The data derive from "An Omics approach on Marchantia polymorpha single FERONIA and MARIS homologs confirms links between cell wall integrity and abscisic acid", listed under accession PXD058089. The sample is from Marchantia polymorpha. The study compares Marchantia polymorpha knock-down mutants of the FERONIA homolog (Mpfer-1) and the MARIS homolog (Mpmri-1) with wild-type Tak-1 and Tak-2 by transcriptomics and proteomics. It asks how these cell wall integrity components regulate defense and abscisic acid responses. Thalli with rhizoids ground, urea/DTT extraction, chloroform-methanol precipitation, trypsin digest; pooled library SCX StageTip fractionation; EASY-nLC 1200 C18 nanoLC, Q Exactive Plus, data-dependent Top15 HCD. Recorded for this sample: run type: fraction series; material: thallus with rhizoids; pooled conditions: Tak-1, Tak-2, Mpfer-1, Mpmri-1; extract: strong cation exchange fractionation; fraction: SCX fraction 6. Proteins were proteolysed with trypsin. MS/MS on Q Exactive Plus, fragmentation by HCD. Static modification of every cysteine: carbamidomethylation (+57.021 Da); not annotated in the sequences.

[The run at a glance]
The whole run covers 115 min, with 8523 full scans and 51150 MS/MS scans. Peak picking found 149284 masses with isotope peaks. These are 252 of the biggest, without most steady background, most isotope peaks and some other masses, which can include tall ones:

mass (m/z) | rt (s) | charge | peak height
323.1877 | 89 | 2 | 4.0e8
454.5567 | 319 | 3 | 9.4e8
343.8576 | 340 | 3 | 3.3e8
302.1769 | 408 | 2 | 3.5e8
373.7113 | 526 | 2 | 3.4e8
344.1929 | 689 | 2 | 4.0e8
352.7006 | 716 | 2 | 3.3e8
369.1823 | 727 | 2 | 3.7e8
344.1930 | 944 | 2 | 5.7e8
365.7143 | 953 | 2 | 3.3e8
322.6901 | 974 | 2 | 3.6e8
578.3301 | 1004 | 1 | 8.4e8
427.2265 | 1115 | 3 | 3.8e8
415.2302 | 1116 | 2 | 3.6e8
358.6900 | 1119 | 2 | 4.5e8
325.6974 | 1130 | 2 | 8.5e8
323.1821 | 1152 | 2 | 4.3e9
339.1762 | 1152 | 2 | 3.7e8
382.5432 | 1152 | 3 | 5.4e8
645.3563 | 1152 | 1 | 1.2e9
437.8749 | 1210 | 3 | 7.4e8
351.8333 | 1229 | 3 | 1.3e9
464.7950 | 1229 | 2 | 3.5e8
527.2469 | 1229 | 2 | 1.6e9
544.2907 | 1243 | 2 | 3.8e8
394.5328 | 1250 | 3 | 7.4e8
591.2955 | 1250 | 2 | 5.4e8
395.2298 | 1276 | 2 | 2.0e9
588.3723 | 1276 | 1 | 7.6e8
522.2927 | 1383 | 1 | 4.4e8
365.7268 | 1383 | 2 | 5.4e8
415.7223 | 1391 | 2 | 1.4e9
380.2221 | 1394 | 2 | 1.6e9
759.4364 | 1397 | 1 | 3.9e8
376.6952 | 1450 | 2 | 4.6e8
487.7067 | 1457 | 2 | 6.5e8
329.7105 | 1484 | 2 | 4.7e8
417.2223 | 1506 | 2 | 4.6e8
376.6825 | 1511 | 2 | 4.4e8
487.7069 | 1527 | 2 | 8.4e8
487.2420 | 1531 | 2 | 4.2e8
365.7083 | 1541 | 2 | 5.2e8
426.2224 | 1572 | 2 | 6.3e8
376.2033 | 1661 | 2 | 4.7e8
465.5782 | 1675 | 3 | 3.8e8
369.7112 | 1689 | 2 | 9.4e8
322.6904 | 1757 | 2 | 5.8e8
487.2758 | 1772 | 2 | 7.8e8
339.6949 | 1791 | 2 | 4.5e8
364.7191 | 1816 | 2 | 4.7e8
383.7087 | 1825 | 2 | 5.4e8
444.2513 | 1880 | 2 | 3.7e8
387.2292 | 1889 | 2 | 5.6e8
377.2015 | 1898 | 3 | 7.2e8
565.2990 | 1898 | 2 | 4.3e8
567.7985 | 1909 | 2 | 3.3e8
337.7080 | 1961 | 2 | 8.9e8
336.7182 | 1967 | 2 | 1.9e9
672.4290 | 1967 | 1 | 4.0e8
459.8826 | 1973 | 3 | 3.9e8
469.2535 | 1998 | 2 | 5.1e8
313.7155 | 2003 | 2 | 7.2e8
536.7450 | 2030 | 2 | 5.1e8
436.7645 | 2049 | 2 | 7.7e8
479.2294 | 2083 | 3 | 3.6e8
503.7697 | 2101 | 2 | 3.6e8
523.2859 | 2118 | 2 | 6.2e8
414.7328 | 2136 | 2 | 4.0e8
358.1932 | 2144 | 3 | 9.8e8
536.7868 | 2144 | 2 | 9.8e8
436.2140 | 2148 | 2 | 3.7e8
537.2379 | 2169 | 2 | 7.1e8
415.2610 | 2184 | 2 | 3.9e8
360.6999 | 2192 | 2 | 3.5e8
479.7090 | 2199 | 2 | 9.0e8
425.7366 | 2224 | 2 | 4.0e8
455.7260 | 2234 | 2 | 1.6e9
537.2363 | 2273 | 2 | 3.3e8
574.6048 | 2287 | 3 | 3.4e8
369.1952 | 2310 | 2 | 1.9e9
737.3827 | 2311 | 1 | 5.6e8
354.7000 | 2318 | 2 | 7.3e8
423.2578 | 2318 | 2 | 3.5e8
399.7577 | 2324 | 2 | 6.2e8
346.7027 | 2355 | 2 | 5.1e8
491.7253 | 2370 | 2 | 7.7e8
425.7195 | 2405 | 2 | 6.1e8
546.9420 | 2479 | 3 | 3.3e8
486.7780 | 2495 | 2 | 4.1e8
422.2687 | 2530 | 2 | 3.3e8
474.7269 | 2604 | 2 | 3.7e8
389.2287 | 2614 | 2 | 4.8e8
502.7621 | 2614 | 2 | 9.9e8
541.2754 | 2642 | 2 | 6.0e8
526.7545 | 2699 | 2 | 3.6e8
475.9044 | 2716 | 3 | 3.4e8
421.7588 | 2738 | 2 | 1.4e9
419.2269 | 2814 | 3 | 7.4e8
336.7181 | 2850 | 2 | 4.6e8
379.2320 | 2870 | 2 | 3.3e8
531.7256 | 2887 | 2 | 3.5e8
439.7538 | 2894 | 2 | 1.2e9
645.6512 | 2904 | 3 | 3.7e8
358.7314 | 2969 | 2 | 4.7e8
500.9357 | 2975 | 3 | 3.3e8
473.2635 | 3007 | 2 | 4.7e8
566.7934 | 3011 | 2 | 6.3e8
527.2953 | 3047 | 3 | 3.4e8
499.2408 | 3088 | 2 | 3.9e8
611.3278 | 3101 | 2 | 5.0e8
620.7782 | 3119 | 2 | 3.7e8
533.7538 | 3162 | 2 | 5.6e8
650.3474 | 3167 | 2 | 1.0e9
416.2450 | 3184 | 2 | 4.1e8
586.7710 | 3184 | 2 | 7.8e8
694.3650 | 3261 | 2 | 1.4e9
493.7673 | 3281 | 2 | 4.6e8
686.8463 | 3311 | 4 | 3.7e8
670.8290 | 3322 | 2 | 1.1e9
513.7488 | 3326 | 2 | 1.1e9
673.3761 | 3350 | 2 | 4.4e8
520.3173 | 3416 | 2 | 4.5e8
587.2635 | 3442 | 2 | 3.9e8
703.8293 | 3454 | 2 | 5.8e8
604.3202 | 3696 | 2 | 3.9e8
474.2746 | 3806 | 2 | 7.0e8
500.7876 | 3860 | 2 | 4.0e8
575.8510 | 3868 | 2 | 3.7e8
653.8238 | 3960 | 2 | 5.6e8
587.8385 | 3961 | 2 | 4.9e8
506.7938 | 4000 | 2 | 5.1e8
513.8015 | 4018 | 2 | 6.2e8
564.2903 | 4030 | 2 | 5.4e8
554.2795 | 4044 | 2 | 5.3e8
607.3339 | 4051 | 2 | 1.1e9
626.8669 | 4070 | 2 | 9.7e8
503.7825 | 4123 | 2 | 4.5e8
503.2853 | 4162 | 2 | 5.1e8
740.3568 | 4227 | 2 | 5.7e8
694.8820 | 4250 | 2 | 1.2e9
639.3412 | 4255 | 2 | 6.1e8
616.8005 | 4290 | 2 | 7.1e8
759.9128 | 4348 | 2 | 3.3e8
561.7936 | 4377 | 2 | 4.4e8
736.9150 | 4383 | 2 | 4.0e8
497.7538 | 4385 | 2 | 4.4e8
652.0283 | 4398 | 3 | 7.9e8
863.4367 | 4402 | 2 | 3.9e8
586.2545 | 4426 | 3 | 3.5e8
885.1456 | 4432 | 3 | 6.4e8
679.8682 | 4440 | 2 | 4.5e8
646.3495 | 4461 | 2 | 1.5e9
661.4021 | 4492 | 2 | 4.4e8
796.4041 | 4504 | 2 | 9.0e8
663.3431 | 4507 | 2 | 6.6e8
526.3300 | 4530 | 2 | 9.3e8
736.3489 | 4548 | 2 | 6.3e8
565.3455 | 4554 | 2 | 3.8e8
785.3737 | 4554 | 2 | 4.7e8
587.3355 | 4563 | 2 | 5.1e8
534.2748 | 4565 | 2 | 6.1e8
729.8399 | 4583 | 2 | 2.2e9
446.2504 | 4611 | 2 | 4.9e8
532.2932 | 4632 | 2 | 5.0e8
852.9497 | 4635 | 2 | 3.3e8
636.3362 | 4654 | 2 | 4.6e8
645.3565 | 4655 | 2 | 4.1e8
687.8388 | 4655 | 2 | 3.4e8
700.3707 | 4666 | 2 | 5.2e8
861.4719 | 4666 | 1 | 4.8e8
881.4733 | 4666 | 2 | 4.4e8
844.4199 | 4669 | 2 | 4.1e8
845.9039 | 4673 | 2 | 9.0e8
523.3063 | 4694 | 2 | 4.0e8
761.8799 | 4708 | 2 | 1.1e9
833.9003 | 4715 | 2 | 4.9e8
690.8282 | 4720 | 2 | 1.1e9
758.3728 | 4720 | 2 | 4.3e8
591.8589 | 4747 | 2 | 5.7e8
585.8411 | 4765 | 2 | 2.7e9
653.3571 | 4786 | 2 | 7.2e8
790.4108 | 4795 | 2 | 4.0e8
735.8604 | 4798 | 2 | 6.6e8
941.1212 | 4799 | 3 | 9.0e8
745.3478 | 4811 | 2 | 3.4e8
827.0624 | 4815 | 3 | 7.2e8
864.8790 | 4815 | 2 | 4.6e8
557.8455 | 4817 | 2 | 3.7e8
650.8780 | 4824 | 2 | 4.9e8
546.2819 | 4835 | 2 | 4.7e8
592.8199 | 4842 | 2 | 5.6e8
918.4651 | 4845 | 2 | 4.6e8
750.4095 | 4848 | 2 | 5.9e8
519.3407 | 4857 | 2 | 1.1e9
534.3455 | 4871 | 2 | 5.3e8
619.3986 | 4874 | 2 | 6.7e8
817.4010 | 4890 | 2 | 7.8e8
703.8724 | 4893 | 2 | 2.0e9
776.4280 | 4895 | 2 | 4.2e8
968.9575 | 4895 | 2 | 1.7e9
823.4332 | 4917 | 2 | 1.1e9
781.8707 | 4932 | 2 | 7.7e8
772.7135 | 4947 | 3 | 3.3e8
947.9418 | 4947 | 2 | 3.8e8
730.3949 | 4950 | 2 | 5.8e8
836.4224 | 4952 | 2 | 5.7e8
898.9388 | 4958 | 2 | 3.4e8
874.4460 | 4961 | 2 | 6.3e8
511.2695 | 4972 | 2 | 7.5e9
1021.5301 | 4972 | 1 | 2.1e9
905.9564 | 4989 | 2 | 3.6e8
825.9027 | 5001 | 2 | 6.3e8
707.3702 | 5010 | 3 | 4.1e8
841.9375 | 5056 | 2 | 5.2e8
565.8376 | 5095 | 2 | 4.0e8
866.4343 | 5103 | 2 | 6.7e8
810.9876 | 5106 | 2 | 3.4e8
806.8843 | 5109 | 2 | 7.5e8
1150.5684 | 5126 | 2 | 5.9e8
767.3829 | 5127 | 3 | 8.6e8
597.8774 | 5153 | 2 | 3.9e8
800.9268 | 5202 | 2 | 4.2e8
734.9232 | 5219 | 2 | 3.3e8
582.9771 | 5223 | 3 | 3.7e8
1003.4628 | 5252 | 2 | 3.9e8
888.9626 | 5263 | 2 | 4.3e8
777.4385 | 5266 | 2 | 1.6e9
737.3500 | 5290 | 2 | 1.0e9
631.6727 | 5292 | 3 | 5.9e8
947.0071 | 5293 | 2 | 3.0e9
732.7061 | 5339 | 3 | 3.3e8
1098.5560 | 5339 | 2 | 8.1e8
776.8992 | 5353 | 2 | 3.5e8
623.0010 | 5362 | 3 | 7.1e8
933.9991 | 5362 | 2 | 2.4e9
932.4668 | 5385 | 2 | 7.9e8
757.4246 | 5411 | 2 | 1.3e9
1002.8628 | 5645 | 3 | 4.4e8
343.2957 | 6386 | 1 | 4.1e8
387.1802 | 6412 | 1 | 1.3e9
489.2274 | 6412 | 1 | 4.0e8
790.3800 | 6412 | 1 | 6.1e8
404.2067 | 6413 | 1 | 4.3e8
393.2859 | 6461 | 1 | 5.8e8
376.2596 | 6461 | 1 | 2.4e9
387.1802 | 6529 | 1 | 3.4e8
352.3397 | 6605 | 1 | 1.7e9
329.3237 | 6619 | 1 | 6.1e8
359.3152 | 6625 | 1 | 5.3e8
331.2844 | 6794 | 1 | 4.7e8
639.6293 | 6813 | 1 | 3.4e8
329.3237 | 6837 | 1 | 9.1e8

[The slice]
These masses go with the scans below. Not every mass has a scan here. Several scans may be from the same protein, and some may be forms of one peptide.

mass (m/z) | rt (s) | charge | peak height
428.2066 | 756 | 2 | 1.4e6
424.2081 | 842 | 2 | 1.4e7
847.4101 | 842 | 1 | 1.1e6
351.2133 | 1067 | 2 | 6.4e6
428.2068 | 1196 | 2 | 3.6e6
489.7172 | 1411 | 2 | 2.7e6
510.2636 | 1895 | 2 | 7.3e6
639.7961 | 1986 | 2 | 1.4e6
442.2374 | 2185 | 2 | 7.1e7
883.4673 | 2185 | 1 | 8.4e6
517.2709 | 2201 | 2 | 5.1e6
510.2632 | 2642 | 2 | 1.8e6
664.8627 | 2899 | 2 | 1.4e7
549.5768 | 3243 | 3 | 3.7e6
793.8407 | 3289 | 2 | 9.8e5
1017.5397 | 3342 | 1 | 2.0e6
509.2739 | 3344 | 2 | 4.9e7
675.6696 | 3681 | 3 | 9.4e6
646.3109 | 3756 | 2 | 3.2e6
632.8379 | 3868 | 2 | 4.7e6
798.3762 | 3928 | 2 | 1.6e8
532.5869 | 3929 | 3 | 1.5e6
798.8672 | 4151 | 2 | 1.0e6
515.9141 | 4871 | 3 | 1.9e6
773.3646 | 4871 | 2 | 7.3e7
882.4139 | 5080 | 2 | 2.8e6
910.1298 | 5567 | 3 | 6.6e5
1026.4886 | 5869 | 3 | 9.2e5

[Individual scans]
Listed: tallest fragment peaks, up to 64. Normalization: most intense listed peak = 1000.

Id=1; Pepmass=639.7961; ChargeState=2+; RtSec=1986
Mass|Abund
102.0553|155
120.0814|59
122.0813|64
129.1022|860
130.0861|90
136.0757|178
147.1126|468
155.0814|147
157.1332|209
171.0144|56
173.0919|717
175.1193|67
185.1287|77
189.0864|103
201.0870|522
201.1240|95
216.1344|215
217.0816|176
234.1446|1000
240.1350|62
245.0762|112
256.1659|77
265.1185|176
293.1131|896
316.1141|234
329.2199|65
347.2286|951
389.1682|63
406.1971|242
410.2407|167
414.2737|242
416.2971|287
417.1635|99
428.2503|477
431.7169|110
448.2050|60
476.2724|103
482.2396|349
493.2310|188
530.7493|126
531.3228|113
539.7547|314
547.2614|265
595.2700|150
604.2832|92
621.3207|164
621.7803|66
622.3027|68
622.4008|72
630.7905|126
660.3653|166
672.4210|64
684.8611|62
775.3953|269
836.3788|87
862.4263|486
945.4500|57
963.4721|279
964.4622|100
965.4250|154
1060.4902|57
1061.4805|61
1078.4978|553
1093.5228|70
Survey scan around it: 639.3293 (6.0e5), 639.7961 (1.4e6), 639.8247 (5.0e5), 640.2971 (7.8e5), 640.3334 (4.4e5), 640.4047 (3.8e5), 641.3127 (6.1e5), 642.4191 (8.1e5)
Peptide call: AEDTSDEDLRK
Match confidence: near certain, 99%
From: Polyadenylate-binding protein (Mp_7g18970, A0AAF6C198)
Matched peaks: 147.1126 [y1], 416.2971 [y3], 531.3228 [y4], 660.3653 [y5], 775.3953 [y6], 862.4263 [y7], 431.7169 [y7++], 963.4721 [y8], 482.2396 [y8++], 1078.4978 [y9], 539.7547 [y9++], 604.2832 [y10++], 201.0870 [b2], 316.1141 [b3], 417.1635 [b4], 129.1022 [y1-H2O], 130.0861 [y1-NH3], 1060.4902 [y9-H2O], 1061.4805 [y9-NH3], 530.7493 [y9-H2O++], 595.2700 [y10-H2O++], 173.0919 [a2], 389.1682 [a4], 630.7905 [precursor-H2O++], 189.0864 [internal TS], 217.0816 [internal DT], 245.0762 [internal ED], 102.0553 [imm. E]

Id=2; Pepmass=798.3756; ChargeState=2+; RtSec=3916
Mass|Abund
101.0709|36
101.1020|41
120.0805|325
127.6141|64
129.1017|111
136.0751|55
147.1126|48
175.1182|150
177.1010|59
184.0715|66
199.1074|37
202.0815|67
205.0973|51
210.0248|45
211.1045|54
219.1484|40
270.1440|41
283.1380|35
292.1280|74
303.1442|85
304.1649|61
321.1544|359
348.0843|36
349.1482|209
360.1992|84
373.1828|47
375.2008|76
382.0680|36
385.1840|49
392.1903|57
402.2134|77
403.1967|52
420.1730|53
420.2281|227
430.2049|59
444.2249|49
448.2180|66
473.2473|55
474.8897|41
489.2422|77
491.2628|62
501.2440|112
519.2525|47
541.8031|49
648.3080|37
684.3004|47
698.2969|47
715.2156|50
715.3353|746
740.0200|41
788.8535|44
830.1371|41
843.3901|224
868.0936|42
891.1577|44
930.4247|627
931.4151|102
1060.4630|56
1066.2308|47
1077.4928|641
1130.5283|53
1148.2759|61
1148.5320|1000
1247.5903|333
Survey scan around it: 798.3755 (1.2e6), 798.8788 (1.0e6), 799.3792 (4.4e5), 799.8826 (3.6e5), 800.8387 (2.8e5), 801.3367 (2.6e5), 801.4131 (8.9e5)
Peptide call: GSGFVAFSQPEEANR
Match confidence: near certain, 99%
From: Polyadenylate-binding protein (Mp_7g18970, A0AAF6C198)
Matched peaks: 175.1182 [y1], 360.1992 [y3], 489.2422 [y4], 715.3353 [y6], 843.3901 [y7], 930.4247 [y8], 1077.4928 [y9], 1148.5320 [y10], 1247.5903 [y11], 202.0815 [b3], 349.1482 [b4], 448.2180 [b5], 519.2525 [b6], 1060.4630 [y9-NH3], 1130.5283 [y10-H2O], 184.0715 [b3-H2O], 430.2049 [b5-H2O], 501.2440 [b6-H2O], 648.3080 [b7-H2O], 321.1544 [a4], 491.2628 [a6], 177.1010 [internal GF-CO], 205.0973 [internal GF], 292.1280 [internal SGF], 304.1649 [internal GFV], 375.2008 [internal GFVA], 101.0709 [imm. Q], 120.0805 [imm. F]

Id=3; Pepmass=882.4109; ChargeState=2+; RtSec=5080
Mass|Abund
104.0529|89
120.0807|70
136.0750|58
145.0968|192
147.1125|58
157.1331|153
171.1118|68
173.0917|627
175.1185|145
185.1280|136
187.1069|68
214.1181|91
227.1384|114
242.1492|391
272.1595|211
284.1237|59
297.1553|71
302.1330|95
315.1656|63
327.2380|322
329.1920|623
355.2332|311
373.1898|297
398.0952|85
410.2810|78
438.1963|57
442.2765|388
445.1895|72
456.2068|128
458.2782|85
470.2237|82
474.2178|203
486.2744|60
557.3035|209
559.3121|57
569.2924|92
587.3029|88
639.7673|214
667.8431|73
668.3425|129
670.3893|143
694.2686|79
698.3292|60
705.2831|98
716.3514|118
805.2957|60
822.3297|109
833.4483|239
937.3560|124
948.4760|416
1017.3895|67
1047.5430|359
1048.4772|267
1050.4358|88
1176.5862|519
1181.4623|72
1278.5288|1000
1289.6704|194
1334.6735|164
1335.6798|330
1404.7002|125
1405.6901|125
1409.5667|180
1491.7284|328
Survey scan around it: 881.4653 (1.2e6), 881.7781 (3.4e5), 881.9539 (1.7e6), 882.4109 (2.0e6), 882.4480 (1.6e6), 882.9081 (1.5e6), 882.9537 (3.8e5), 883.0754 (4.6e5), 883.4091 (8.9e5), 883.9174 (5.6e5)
Peptide call: AIGLMPMIDQGEMDDK
Match confidence: very likely, 90%
From: inorganic diphosphatase (AXG93_1913s1340, A0A176WL49)
Matched peaks: 147.1125 [y1], 694.2686 [y6], 822.3297 [y7], 937.3560 [y8], 1050.4358 [y9], 1278.5288 [y11], 639.7673 [y11++], 1409.5667 [y12], 705.2831 [y12++], 185.1280 [b2], 242.1492 [b3], 355.2332 [b4], 486.2744 [b5], 805.2957 [y7-NH3], 157.1331 [a2], 327.2380 [a4], 458.2782 [a5], 104.0529 [imm. M]

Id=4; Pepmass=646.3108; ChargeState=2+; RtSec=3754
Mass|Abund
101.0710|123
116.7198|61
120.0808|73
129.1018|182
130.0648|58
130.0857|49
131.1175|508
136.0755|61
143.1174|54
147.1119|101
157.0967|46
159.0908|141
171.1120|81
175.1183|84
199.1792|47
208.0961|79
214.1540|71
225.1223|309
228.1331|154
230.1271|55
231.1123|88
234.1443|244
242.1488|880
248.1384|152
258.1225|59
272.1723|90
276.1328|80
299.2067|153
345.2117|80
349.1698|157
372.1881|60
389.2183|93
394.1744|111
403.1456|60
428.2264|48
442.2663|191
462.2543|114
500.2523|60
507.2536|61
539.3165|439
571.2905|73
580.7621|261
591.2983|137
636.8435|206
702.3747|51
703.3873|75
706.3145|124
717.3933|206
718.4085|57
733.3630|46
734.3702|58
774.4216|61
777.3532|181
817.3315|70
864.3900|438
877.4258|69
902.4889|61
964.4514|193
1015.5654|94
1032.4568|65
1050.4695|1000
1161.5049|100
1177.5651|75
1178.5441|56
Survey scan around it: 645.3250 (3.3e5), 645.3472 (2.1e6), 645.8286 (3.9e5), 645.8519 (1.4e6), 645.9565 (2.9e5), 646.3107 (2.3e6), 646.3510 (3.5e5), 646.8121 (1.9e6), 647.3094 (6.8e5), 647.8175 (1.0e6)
Peptide call: IQWSADEIDSK
Match confidence: near certain, 99%
From: glutamate dehydrogenase (NADP(+)) (AXG93_3612s1260, A0A176WCK9)
Matched peaks: 147.1119 [y1], 234.1443 [y2], 349.1698 [y3], 462.2543 [y4], 591.2983 [y5], 706.3145 [y6], 777.3532 [y7], 864.3900 [y8], 1050.4695 [y9], 242.1488 [b2], 428.2264 [b3], 129.1018 [y1-H2O], 130.0857 [y1-NH3], 1032.4568 [y9-H2O], 1161.5049 [y10-NH3], 580.7621 [y10-H2O++], 225.1223 [b2-NH3], 214.1540 [a2], 403.1456 [internal SADE], 101.0710 [imm. Q], 159.0908 [imm. W]
Probable second peptide in the scan: QFLQAYPPPTK [z=2] - 276.1328 [b2], 345.2117 [y3], 389.2183 [b3], 442.2663 [y4], 539.3165 [y5], 702.3747 [y6]

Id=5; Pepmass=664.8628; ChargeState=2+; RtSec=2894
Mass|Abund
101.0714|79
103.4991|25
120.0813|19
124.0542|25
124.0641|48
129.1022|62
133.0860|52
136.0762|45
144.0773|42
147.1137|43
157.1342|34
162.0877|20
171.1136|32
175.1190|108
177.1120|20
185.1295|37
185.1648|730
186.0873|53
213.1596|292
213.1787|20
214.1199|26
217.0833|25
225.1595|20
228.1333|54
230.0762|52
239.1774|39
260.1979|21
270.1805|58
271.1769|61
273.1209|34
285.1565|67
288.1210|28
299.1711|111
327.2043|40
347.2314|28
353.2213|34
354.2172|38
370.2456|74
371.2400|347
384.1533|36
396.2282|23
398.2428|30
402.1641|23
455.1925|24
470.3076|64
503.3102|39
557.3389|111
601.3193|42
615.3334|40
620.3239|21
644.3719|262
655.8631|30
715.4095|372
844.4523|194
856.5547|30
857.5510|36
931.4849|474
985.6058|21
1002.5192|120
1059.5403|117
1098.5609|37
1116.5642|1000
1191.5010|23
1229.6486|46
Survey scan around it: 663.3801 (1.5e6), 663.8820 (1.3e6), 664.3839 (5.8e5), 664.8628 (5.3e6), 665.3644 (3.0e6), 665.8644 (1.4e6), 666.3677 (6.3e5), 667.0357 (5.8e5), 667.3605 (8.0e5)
Peptide call: VLGGASEASSVPVR
Match confidence: near certain, 99%
From: rRNA methyltransferase 1, mitochondrial (Mp_6g12020, A0AAF6BR38)
Matched peaks: 175.1190 [y1], 371.2400 [y3], 470.3076 [y4], 557.3389 [y5], 644.3719 [y6], 715.4095 [y7], 844.4523 [y8], 931.4849 [y9], 1002.5192 [y10], 1059.5403 [y11], 1116.5642 [y12], 1229.6486 [y13], 615.3334 [y13++], 213.1596 [b2], 270.1805 [b3], 327.2043 [b4], 398.2428 [b5], 354.2172 [y3-NH3], 1098.5609 [y12-H2O], 185.1648 [a2], 370.2456 [a5], 655.8631 [precursor-H2O++], 171.1136 [internal LG], 186.0873 [internal GGA], 217.0833 [internal SE], 228.1333 [internal LGG], 273.1209 [internal GGAS], 288.1210 [internal ASE], 299.1711 [internal LGGA]

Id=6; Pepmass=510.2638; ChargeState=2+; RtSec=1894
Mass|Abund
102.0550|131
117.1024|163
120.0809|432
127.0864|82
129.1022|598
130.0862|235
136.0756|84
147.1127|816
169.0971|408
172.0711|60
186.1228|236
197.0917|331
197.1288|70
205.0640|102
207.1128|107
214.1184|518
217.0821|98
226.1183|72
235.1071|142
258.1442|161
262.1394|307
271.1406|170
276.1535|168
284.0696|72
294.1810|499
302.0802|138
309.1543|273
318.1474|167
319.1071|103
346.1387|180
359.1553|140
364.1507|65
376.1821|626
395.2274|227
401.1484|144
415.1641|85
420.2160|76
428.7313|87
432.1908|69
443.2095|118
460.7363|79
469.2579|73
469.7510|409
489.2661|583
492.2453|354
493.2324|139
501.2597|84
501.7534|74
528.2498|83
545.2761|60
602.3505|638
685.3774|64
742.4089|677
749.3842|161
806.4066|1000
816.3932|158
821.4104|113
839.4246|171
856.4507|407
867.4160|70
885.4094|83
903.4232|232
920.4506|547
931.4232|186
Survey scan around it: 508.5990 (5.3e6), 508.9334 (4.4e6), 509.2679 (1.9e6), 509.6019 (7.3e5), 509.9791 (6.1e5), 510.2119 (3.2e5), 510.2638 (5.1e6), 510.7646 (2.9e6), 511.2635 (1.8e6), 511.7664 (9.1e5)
Peptide call: VNGM(+15.99)LLNDK
Match confidence: near certain, 99%
From: Polyadenylate-binding protein (Mp_7g18970, A0AAF6C198)
Matched peaks: 147.1127 [y1], 262.1394 [y2], 376.1821 [y3], 489.2661 [y4], 602.3505 [y5], 749.3842 [y6], 806.4066 [y7], 920.4506 [y8], 214.1184 [b2], 271.1406 [b3], 129.1022 [y1-H2O], 130.0862 [y1-NH3], 359.1553 [y3-NH3], 742.4089 [y7-CH4SO], 856.4507 [y8-CH4SO], 903.4232 [y8-NH3], 197.0917 [b2-NH3], 401.1484 [b4-NH3], 186.1228 [a2], 501.2597 [precursor-H2O++], 501.7534 [precursor-NH3++], 172.0711 [internal NG], 205.0640 [internal GM(+15.99)], 318.1474 [internal GM(+15.99)L], 319.1071 [internal NGM(+15.99)], 432.1908 [internal NGM(+15.99)L]

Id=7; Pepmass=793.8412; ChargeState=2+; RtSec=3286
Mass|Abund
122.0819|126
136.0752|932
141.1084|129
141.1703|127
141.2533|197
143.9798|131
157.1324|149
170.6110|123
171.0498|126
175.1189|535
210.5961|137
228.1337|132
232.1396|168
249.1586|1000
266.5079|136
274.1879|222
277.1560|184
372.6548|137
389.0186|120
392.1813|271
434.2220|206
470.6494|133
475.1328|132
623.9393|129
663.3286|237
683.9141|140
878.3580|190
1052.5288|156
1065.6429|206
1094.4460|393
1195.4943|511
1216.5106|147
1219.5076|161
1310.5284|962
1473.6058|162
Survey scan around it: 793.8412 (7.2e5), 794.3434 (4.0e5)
Peptide call: no peptide assigned

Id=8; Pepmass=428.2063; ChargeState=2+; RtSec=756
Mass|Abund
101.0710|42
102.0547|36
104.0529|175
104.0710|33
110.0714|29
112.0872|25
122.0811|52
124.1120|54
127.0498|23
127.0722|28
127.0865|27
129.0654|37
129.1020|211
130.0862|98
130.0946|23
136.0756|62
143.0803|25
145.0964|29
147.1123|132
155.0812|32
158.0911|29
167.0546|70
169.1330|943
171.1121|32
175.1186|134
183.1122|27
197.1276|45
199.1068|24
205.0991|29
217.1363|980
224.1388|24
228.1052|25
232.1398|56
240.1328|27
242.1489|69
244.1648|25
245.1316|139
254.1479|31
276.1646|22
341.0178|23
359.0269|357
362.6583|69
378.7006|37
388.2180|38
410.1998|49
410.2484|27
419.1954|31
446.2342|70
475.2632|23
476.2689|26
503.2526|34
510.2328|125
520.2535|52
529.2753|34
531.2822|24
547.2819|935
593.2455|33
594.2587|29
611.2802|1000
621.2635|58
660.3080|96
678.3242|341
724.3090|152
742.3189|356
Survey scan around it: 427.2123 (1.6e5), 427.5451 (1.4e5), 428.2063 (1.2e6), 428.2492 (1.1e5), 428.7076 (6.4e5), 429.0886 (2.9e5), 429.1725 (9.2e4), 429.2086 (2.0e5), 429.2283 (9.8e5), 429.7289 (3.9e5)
Peptide call: IMTSM(+15.99)TR
Match confidence: near certain, 99%
From: inorganic diphosphatase (AXG93_1913s1340, A0A176WL49)
Matched peaks: 175.1186 [y1], 276.1646 [y2], 510.2328 [y4], 611.2802 [y5], 742.3189 [y6], 245.1316 [b2], 158.0911 [y1-NH3], 446.2342 [y4-CH4SO], 547.2819 [y5-CH4SO], 594.2587 [y5-NH3], 678.3242 [y6-CH4SO], 724.3090 [y6-H2O], 362.6583 [y6-H2O++], 217.1363 [a2], 104.0529 [imm. M], 112.0872 [imm. R-NH3]

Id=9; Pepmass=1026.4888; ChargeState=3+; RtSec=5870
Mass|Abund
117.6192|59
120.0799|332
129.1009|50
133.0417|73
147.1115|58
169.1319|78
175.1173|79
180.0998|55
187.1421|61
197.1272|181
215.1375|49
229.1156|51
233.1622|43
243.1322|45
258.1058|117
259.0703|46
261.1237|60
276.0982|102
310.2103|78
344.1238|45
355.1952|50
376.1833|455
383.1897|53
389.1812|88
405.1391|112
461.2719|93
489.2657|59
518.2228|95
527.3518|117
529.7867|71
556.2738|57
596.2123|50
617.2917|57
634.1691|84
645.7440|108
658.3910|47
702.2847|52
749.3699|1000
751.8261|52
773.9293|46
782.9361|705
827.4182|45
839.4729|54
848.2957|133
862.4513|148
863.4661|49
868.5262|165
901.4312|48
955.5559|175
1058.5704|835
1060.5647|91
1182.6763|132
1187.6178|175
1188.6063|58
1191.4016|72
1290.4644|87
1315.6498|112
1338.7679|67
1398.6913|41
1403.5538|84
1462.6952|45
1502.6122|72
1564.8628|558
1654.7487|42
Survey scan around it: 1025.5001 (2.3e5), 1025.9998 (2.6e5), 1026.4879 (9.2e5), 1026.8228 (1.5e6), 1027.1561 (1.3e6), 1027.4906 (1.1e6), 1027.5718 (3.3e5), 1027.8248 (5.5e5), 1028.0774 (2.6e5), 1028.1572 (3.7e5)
Peptide call: TLCEDNDPMDVLVLM(+15.99)QEPVIPGCFLR
Match confidence: toss-up, 60%
Could also be: TLCEDNDPMDVLVLM(+15.99)QEPVLPGCFLR [long shot, 30%]
These differ only by I and L, which have the same mass.
From: inorganic diphosphatase (AXG93_1913s1340, A0A176WL49)
Matched peaks (best match): 175.1173 [y1], 749.3699 [y6], 862.4513 [y7], 1058.5704 [y9], 529.7867 [y9++], 1187.6178 [y10], 1315.6498 [y11], 1462.6952 [y12], 215.1375 [b2], 848.2957 [b7], 1191.4016 [b10], 1290.4644 [b11], 1403.5538 [b12], 1502.6122 [b13], 197.1272 [b2-H2O], 187.1421 [a2], 310.2103 [internal PVI], 344.1238 [internal DPM], 389.1812 [internal LM(+15.99)Q], 405.1391 [internal M(+15.99)QE], 518.2228 [internal LM(+15.99)QE], 556.2738 [internal PMDVL], 120.0799 [imm. F], 133.0417 [imm. C(cam)]

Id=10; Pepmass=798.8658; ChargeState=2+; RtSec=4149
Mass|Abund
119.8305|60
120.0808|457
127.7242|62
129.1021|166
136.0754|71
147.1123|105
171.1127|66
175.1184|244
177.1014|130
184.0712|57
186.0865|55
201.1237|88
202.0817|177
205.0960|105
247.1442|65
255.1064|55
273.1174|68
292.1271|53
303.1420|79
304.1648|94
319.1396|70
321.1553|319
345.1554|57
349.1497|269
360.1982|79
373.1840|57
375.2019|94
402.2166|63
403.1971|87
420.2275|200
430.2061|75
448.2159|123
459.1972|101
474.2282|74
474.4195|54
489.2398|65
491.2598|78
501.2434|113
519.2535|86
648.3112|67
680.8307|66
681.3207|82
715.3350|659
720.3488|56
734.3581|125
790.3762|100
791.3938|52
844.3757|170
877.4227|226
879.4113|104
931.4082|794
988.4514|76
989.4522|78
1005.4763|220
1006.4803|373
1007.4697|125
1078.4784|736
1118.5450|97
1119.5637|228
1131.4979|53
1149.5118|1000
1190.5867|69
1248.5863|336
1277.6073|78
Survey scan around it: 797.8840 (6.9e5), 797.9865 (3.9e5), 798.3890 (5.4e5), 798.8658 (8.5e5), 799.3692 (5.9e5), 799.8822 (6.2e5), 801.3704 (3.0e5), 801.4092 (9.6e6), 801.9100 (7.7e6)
Relative to scan 2, the neutral mass is about 0.98 Da heavier. Recurring here: scan 2's b3, b4, b5, b6, y1, y3, y4 and y6. Shifted by that mass: that scan's y7 to 844.3757, y8 to 931.4082, y9 to 1078.4784, y10 to 1149.5118, y11 to 1248.5863.
Peptide call: GSGFVAFSQ(+0.98)PEEANR
Match confidence: near certain, 99%
From: Polyadenylate-binding protein (Mp_7g18970, A0AAF6C198)
Matched peaks: 175.1184 [y1], 360.1982 [y3], 489.2398 [y4], 715.3350 [y6], 844.3757 [y7], 931.4082 [y8], 1078.4784 [y9], 1149.5118 [y10], 1248.5863 [y11], 202.0817 [b3], 349.1497 [b4], 448.2159 [b5], 519.2535 [b6], 1131.4979 [y10-H2O], 184.0712 [b3-H2O], 430.2061 [b5-H2O], 501.2434 [b6-H2O], 648.3112 [b7-H2O], 321.1553 [a4], 491.2598 [a6], 171.1127 [internal VA], 177.1014 [internal GF-CO], 186.0865 [internal AN], 205.0960 [internal GF], 247.1442 [internal FV], 292.1271 [internal SGF], 304.1648 [internal GFV], 375.2019 [internal GFVA], 120.0808 [imm. F]

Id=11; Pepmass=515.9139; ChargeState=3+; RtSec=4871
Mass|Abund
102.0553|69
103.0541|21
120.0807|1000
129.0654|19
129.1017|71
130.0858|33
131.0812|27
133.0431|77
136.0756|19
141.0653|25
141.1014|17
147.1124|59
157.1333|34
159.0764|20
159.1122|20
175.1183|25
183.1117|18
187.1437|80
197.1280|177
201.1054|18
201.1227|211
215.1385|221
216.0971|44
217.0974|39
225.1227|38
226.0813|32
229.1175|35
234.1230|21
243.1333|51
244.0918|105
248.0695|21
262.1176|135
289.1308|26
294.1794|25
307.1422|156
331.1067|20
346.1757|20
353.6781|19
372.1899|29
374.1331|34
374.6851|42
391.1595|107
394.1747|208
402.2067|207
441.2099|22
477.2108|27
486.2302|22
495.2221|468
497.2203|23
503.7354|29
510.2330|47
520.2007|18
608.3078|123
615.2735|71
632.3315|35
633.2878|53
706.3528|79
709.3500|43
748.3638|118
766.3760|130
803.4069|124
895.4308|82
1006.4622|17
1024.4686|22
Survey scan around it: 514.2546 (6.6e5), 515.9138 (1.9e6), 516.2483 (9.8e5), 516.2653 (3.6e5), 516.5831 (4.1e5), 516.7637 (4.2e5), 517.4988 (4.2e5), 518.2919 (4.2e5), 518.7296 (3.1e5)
Peptide call: ELFNEFGTITSCK
Match confidence: near certain, 99%
From: Polyadenylate-binding protein (Mp_7g18970, A0AAF6C198)
Matched peaks: 147.1124 [y1], 307.1422 [y2], 394.1747 [y3], 495.2221 [y4], 608.3078 [y5], 709.3500 [y6], 766.3760 [y7], 243.1333 [b2], 633.2878 [b5], 129.1017 [y1-H2O], 130.0858 [y1-NH3], 289.1308 [y2-H2O], 477.2108 [y4-H2O], 346.1757 [y6-H2O++], 748.3638 [y7-H2O], 374.6851 [y7-H2O++], 895.4308 [y8-H2O], 1024.4686 [y9-H2O], 225.1227 [b2-H2O], 372.1899 [b3-H2O], 486.2302 [b4-H2O], 615.2735 [b5-H2O], 102.0553 [a1], 215.1385 [a2], 510.2330 [precursor-NH3+++], 131.0812 [internal GT-CO], 141.0653 [internal GT-H2O], 159.0764 [internal GT], 216.0971 [internal NE-CO], 226.0813 [internal NE-H2O], 234.1230 [internal FN-CO], 244.0918 [internal NE], 248.0695 [internal SC], 262.1176 [internal FN], 391.1595 [internal FNE], 120.0807 [imm. F], 133.0431 [imm. C(cam)]

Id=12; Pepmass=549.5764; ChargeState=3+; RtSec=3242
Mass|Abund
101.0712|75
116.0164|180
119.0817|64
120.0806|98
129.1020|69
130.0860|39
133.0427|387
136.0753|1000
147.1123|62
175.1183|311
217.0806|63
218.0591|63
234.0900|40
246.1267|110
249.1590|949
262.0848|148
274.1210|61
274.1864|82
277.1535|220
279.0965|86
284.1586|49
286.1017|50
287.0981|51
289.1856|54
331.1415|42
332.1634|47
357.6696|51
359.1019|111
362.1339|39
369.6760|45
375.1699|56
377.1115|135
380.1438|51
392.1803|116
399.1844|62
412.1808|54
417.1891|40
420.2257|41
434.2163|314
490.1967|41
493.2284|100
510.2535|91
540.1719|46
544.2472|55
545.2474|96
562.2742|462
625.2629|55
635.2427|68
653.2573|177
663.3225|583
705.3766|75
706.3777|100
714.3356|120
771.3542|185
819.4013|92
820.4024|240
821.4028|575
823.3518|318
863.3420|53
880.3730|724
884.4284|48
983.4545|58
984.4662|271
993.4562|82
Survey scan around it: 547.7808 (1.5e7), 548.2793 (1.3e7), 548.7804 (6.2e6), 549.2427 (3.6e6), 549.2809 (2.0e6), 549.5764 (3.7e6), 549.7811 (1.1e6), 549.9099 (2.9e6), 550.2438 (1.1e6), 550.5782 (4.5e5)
Peptide call: unknown

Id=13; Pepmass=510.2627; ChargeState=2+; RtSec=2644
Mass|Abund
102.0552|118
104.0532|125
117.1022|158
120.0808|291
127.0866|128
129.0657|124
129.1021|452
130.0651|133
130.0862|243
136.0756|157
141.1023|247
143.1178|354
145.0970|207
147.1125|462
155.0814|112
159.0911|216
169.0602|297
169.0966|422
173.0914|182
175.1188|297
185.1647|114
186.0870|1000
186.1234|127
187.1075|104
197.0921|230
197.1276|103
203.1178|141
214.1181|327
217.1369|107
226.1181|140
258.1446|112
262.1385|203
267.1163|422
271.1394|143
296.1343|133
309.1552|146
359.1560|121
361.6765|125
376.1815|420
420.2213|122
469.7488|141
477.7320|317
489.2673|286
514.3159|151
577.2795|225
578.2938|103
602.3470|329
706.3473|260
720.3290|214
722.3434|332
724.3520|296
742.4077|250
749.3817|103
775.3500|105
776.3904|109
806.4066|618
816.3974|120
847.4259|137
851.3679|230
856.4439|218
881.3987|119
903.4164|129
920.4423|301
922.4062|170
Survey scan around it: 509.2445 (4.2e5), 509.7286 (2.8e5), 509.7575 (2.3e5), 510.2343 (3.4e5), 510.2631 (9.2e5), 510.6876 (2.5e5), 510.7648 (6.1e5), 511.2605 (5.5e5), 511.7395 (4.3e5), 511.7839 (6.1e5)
The same precursor as scan 6, but 12 min later. Shared peaks include scan 6's y1, y2, y3, y4, y5, y6, y7 and y8.
Peptide call: VNGM(+15.99)LLNDK
Match confidence: near certain, 99%
From: Polyadenylate-binding protein (Mp_7g18970, A0AAF6C198)
Matched peaks: 147.1125 [y1], 262.1385 [y2], 376.1815 [y3], 489.2673 [y4], 602.3470 [y5], 749.3817 [y6], 806.4066 [y7], 920.4423 [y8], 214.1181 [b2], 271.1394 [b3], 129.1021 [y1-H2O], 130.0862 [y1-NH3], 359.1560 [y3-NH3], 742.4077 [y7-CH4SO], 856.4439 [y8-CH4SO], 903.4164 [y8-NH3], 197.0921 [b2-NH3], 186.1234 [a2], 104.0532 [imm. M]

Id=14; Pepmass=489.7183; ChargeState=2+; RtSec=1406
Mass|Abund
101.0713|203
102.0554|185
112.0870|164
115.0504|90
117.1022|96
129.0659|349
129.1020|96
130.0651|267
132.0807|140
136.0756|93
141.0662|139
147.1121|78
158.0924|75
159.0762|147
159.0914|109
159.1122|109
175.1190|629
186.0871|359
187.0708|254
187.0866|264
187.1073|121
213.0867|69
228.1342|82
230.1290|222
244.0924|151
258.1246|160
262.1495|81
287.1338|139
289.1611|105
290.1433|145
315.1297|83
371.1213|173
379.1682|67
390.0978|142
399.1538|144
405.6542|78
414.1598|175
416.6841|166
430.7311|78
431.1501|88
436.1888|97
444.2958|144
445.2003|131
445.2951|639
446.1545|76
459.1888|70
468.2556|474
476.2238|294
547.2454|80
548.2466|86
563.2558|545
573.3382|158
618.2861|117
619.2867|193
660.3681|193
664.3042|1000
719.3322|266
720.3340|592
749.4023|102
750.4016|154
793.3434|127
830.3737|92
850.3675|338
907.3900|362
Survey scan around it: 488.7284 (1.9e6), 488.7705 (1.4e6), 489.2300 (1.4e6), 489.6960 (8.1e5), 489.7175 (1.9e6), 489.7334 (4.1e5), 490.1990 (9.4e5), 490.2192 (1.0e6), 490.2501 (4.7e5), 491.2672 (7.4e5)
Peptide call: AGGETSWDR
Match confidence: near certain, 99%
From: rRNA methyltransferase 1, mitochondrial (Mp_6g12020, A0AAF6BR38)
Matched peaks: 175.1190 [y1], 290.1433 [y2], 476.2238 [y3], 563.2558 [y4], 664.3042 [y5], 793.3434 [y6], 850.3675 [y7], 907.3900 [y8], 129.0659 [b2], 186.0871 [b3], 315.1297 [b4], 416.6841 [y7-H2O++], 101.0713 [a2], 158.0924 [a3], 287.1338 [a4], 244.0924 [internal GGE], 102.0554 [imm. E], 112.0870 [imm. R-NH3], 159.0914 [imm. W]

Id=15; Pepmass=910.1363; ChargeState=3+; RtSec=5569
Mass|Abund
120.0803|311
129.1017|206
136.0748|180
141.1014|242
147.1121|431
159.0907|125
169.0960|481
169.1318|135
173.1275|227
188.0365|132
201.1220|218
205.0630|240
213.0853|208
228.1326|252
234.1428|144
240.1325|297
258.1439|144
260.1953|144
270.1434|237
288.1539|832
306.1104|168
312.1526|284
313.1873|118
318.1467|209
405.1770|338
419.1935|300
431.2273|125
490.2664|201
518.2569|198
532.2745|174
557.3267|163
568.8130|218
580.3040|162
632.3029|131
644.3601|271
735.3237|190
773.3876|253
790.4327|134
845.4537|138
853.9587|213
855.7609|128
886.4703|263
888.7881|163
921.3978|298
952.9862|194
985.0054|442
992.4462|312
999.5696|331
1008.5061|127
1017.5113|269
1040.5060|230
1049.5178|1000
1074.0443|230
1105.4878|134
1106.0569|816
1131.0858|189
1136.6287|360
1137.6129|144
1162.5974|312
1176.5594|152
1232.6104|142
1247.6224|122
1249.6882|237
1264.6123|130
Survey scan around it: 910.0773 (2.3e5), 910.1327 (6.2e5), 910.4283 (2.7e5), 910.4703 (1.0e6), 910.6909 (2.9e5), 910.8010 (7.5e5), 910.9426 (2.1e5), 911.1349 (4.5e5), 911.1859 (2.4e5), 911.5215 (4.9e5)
Peptide call: VTGM(+15.99)LLEM(+15.99)DQTEVLHLIESPEALK
Match confidence: very likely, 90%
From: Polyadenylate-binding protein (Mp_7g18970, A0AAF6C198)
Matched peaks: 147.1121 [y1], 260.1953 [y2], 557.3267 [y5], 644.3601 [y6], 773.3876 [y7], 886.4703 [y8], 999.5696 [y9], 1136.6287 [y10], 568.8130 [y10++], 1249.6882 [y11], 853.9587 [y15++], 985.0054 [y17++], 1049.5178 [y18++], 1106.0569 [y19++], 1162.5974 [y20++], 1264.6123 [y22++], 201.1220 [b2], 258.1439 [b3], 405.1770 [b4], 518.2569 [b5], 129.1017 [y1-H2O], 845.4537 [y15-NH3++], 1017.5113 [y18-CH4SO++], 1040.5060 [y18-H2O++], 240.1325 [b3-H2O], 173.1275 [a2], 490.2664 [a5], 888.7881 [precursor-CH4SO+++], 205.0630 [internal GM(+15.99)], 306.1104 [internal TGM(+15.99)], 318.1467 [internal GM(+15.99)L], 419.1935 [internal TGM(+15.99)L], 431.2273 [internal GM(+15.99)LL]

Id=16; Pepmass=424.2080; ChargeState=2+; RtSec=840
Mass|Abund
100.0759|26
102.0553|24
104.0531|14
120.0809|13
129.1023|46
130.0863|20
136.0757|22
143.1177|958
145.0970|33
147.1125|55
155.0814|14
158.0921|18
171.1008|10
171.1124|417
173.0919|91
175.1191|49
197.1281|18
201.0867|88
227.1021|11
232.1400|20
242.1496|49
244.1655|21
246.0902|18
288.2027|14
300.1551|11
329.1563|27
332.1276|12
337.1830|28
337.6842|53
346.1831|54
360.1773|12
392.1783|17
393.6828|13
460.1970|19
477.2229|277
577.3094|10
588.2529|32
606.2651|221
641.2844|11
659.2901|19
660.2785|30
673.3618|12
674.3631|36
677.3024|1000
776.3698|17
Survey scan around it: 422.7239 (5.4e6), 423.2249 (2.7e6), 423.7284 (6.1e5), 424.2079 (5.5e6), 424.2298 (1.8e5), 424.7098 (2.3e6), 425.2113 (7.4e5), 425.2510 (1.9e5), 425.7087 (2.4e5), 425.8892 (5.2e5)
Peptide call: AVAEMNGR
Match confidence: near certain, 99%
From: Polyadenylate-binding protein (Mp_7g18970, A0AAF6C198)
Matched peaks: 175.1191 [y1], 232.1400 [y2], 346.1831 [y3], 477.2229 [y4], 606.2651 [y5], 677.3024 [y6], 776.3698 [y7], 171.1124 [b2], 242.1496 [b3], 158.0921 [y1-NH3], 329.1563 [y3-NH3], 460.1970 [y4-NH3], 588.2529 [y5-H2O], 659.2901 [y6-H2O], 660.2785 [y6-NH3], 143.1177 [a2], 173.0919 [internal AE-CO], 201.0867 [internal AE], 246.0902 [internal MN], 300.1551 [internal VAE], 332.1276 [internal AEM], 102.0553 [imm. E], 104.0531 [imm. M]

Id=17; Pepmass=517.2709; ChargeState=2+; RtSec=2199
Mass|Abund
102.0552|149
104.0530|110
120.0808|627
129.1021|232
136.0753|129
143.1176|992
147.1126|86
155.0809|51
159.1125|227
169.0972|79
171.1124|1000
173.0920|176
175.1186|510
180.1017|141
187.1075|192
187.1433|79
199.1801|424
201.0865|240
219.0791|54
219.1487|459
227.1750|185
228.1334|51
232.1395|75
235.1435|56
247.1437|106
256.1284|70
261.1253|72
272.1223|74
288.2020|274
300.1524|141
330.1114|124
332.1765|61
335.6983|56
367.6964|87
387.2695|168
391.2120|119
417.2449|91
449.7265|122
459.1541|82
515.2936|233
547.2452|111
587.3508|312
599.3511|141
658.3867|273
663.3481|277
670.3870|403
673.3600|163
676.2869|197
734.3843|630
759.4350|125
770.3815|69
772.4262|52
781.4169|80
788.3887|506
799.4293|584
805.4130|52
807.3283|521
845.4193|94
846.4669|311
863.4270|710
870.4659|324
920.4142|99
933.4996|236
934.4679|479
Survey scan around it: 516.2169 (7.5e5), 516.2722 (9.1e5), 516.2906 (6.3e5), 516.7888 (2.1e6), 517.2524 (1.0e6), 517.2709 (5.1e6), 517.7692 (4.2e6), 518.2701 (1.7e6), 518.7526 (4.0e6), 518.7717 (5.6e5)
Peptide call: VAEAM(+15.99)EVLR
Match confidence: near certain, 99%
From: Polyadenylate-binding protein (Mp_7g18970, A0AAF6C198)
Matched peaks: 175.1186 [y1], 288.2020 [y2], 387.2695 [y3], 663.3481 [y5], 332.1765 [y5++], 734.3843 [y6], 367.6964 [y6++], 863.4270 [y7], 934.4679 [y8], 171.1124 [b2], 300.1524 [b3], 599.3511 [y5-CH4SO], 670.3870 [y6-CH4SO], 335.6983 [y6-CH4SO++], 799.4293 [y7-CH4SO], 845.4193 [y7-H2O], 870.4659 [y8-CH4SO], 143.1176 [a2], 272.1223 [internal AEA], 102.0552 [imm. E], 104.0530 [imm. M]
Probable second peptide in the scan: TSSTLEQLR [z=2] - 658.3867 [y5], 759.4350 [y6], 846.4669 [y7], 933.4996 [y8]

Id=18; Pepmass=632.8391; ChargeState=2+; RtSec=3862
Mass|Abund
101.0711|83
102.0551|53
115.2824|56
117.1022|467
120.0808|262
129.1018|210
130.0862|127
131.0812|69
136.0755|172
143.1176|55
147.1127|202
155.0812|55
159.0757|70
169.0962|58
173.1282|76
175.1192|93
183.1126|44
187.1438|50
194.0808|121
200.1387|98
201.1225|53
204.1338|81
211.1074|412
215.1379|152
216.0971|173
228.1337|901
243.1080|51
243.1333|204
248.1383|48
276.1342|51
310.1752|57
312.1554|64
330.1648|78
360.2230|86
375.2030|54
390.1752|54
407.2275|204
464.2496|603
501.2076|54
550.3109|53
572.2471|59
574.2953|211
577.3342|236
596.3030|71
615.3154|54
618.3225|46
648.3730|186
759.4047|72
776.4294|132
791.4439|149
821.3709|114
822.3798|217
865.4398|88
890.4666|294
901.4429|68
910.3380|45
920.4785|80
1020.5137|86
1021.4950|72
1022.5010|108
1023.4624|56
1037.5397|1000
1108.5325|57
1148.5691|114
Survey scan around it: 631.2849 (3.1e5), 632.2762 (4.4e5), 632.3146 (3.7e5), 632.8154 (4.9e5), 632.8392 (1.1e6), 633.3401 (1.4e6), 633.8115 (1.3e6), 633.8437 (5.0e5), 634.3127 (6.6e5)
Peptide call: VQFNQALGPYK
Match confidence: near certain, 99%
From: glutamate dehydrogenase (NADP(+)) (AXG93_3612s1260, A0A176WCK9)
Matched peaks: 147.1127 [y1], 310.1752 [y2], 407.2275 [y3], 464.2496 [y4], 577.3342 [y5], 648.3730 [y6], 776.4294 [y7], 890.4666 [y8], 1037.5397 [y9], 228.1337 [b2], 375.2030 [b3], 129.1018 [y1-H2O], 130.0862 [y1-NH3], 759.4047 [y7-NH3], 1020.5137 [y9-NH3], 1148.5691 [y10-NH3], 211.1074 [b2-NH3], 200.1387 [a2], 155.0812 [internal GP], 243.1080 [internal NQ], 248.1383 [internal QF-CO], 276.1342 [internal QF], 390.1752 [internal QFN], 101.0711 [imm. Q], 120.0808 [imm. F], 136.0755 [imm. Y]
Probable second peptide in the scan: SAGMEGFVQGVGK [z=2] - 159.0757 [b2], 204.1338 [y2], 216.0971 [b3], 360.2230 [y4], 791.4439 [y8], 920.4785 [y9]

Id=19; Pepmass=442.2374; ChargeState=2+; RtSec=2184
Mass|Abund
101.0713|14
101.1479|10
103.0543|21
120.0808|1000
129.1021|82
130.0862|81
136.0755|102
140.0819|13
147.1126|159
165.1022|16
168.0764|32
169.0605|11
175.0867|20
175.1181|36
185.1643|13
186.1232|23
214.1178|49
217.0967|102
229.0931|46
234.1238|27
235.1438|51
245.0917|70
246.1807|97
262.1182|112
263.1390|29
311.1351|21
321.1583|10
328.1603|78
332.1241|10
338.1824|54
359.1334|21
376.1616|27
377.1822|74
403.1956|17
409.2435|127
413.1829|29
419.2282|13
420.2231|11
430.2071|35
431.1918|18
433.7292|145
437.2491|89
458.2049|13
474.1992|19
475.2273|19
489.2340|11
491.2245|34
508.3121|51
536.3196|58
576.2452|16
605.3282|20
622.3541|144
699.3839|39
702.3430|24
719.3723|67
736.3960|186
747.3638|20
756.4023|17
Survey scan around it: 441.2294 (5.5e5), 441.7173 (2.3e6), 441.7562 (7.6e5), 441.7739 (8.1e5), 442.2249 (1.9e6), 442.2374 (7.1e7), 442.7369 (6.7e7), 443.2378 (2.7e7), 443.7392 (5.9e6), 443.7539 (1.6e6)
Peptide call: FNNVYVK
Match confidence: near certain, 99%
From: Polyadenylate-binding protein (Mp_7g18970, A0AAF6C198)
Matched peaks: 147.1126 [y1], 246.1807 [y2], 409.2435 [y3], 508.3121 [y4], 622.3541 [y5], 736.3960 [y6], 262.1182 [b2], 376.1616 [b3], 475.2273 [b4], 129.1021 [y1-H2O], 130.0862 [y1-NH3], 605.3282 [y5-NH3], 719.3723 [y6-NH3], 245.0917 [b2-NH3], 359.1334 [b3-NH3], 458.2049 [b4-NH3], 234.1238 [a2], 186.1232 [internal NV-CO], 214.1178 [internal NV], 229.0931 [internal NN], 235.1438 [internal VY-CO], 263.1390 [internal VY], 328.1603 [internal NNV], 377.1822 [internal NVY], 491.2245 [internal NNVY], 120.0808 [imm. F], 136.0755 [imm. Y]
Probable second peptide in the scan: QGYVVYR [z=2] - 175.1181 [y1], 338.1824 [y2], 437.2491 [y3], 536.3196 [y4], 699.3839 [y5], 756.4023 [y6]

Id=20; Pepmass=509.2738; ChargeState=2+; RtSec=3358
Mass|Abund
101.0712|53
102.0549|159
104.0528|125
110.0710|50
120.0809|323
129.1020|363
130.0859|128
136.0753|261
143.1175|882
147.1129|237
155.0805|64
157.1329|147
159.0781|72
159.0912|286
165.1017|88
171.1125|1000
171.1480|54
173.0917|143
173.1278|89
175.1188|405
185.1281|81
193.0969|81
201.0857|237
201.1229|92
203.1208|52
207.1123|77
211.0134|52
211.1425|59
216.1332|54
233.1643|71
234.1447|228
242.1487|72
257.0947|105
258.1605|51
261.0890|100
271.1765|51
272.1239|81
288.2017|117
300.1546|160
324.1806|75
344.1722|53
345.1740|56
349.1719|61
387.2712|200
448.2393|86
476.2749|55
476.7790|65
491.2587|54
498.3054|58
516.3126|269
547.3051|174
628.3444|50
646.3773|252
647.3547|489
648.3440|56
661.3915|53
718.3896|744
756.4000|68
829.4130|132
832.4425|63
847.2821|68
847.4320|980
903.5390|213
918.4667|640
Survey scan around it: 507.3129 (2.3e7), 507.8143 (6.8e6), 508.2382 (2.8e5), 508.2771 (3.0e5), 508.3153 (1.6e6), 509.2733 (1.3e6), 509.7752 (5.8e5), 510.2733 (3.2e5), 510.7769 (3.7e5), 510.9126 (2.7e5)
Against scan 17, this peptide measures about 15.99 Da lighter. The peaks in common include that scan's b2, b3, y1, y2 and y3. Shifted by that mass, divided by the ion's charge: scan 17's y5 to 647.3547, y5++ to 324.1806, y6 to 718.3896, y7 to 847.4320, y8 to 918.4667.
Peptide call: VAEAMEVLR
Match confidence: near certain, 99%
From: Polyadenylate-binding protein (Mp_7g18970, A0AAF6C198)
Matched peaks: 175.1188 [y1], 288.2017 [y2], 387.2712 [y3], 516.3126 [y4], 647.3547 [y5], 324.1806 [y5++], 718.3896 [y6], 847.4320 [y7], 918.4667 [y8], 171.1125 [b2], 300.1546 [b3], 271.1765 [y2-NH3], 498.3054 [y4-H2O], 829.4130 [y7-H2O], 143.1175 [a2], 173.0917 [internal AE-CO], 201.0857 [internal AE], 261.0890 [internal ME], 272.1239 [internal AEA], 102.0549 [imm. E], 104.0528 [imm. M]

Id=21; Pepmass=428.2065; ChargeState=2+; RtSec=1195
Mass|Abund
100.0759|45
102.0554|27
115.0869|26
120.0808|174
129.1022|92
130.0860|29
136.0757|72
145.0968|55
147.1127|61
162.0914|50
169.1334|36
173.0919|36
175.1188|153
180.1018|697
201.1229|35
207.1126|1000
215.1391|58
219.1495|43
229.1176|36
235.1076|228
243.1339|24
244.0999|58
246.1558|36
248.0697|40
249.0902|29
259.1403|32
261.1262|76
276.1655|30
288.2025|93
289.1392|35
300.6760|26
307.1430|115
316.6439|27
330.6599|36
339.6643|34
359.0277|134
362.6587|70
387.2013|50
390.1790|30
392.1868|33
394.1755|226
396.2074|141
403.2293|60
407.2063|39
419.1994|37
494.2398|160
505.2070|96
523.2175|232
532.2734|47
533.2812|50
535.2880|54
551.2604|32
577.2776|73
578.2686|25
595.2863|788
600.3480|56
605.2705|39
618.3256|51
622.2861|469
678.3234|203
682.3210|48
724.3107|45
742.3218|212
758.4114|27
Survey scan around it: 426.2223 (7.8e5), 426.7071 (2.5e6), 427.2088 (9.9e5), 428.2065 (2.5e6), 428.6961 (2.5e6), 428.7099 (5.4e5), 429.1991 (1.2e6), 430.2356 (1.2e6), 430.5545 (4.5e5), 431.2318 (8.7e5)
The same precursor as scan 8, but 7 min later. A modification may sit on another residue here, which would move the fragments between the two sites. Recurring here: that scan's y1, y2 and y6.
Peptide call: IM(+15.99)TSMTR
Match confidence: near certain, 99%
From: inorganic diphosphatase (AXG93_1913s1340, A0A176WL49)
Matched peaks: 175.1188 [y1], 276.1655 [y2], 407.2063 [y3], 494.2398 [y4], 595.2863 [y5], 742.3218 [y6], 261.1262 [b2], 259.1403 [y2-NH3], 390.1790 [y3-NH3], 577.2776 [y5-H2O], 289.1392 [y5-H2O++], 678.3234 [y6-CH4SO], 724.3107 [y6-H2O], 362.6587 [y6-H2O++], 396.2074 [precursor-CH4SO++], 419.1994 [precursor-H2O++]

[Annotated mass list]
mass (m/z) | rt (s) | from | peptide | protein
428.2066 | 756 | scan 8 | IMTSM(+15.99)TR | inorganic diphosphatase (A0A176WL49)
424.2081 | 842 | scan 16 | AVAEMNGR | Polyadenylate-binding protein (A0AAF6C198)
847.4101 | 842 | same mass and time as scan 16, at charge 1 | AVAEMNGR | Polyadenylate-binding protein (A0AAF6C198)
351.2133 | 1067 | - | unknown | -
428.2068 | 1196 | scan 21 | IM(+15.99)TSMTR | inorganic diphosphatase (A0A176WL49)
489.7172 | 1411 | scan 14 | AGGETSWDR | rRNA methyltransferase 1, mitochondrial (A0AAF6BR38)
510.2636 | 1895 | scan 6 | VNGM(+15.99)LLNDK | Polyadenylate-binding protein (A0AAF6C198)
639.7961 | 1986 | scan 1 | AEDTSDEDLRK | Polyadenylate-binding protein (A0AAF6C198)
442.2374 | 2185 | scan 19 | FNNVYVK | Polyadenylate-binding protein (A0AAF6C198)
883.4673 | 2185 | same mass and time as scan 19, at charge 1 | FNNVYVK | Polyadenylate-binding protein (A0AAF6C198)
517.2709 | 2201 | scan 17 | VAEAM(+15.99)EVLR | Polyadenylate-binding protein (A0AAF6C198)
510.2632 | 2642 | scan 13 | VNGM(+15.99)LLNDK | Polyadenylate-binding protein (A0AAF6C198)
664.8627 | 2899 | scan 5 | VLGGASEASSVPVR | rRNA methyltransferase 1, mitochondrial (A0AAF6BR38)
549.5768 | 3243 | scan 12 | unknown | -
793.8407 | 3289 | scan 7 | unknown | -
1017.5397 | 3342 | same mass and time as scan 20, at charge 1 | VAEAMEVLR | Polyadenylate-binding protein (A0AAF6C198)
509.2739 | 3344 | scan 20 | VAEAMEVLR | Polyadenylate-binding protein (A0AAF6C198)
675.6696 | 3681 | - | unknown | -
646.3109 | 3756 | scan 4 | IQWSADEIDSK | glutamate dehydrogenase (NADP(+)) (A0A176WCK9)
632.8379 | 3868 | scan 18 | VQFNQALGPYK | glutamate dehydrogenase (NADP(+)) (A0A176WCK9)
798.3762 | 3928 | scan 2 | GSGFVAFSQPEEANR | Polyadenylate-binding protein (A0AAF6C198)
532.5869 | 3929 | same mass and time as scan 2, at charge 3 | GSGFVAFSQPEEANR | Polyadenylate-binding protein (A0AAF6C198)
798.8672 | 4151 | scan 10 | GSGFVAFSQ(+0.98)PEEANR | Polyadenylate-binding protein (A0AAF6C198)
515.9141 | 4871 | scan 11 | ELFNEFGTITSCK | Polyadenylate-binding protein (A0AAF6C198)
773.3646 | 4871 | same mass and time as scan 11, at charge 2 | ELFNEFGTITSCK | Polyadenylate-binding protein (A0AAF6C198)
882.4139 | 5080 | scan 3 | AIGLMPMIDQGEMDDK | inorganic diphosphatase (A0A176WL49)
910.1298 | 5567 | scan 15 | VTGM(+15.99)LLEM(+15.99)DQTEVLHLIESPEALK | Polyadenylate-binding protein (A0AAF6C198)
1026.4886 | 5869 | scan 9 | TLCEDNDPMDVLVLM(+15.99)QEPVIPGCFLR (I or L uncertain) | inorganic diphosphatase (A0A176WL49)

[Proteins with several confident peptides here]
- Scans 1, 2, 6, 10, 11, 13, 15, 16, 17, 19 and 20: 8 peptides of Polyadenylate-binding protein (Mp_7g18970, A0AAF6C198). These scans cover residues 175-183, 205-211, 214-224, 327-339, 350-372, 614-637 and 640-648 of its 671 residues.
- Scans 3, 8, 9 and 21: 3 peptides of inorganic diphosphatase (AXG93_1913s1340, A0A176WL49). These scans cover residues 151-157, 223-248 and 251-266 of its 350 residues.
- Scans 4 and 18: 2 peptides of glutamate dehydrogenase (NADP(+)) (AXG93_3612s1260, A0A176WCK9). These scans cover residues 344-354 and 653-663 of its 714 residues.
- Scans 5 and 14: 2 peptides of rRNA methyltransferase 1, mitochondrial (Mp_6g12020, A0AAF6BR38). These scans cover residues 71-79 and 496-509 of its 628 residues.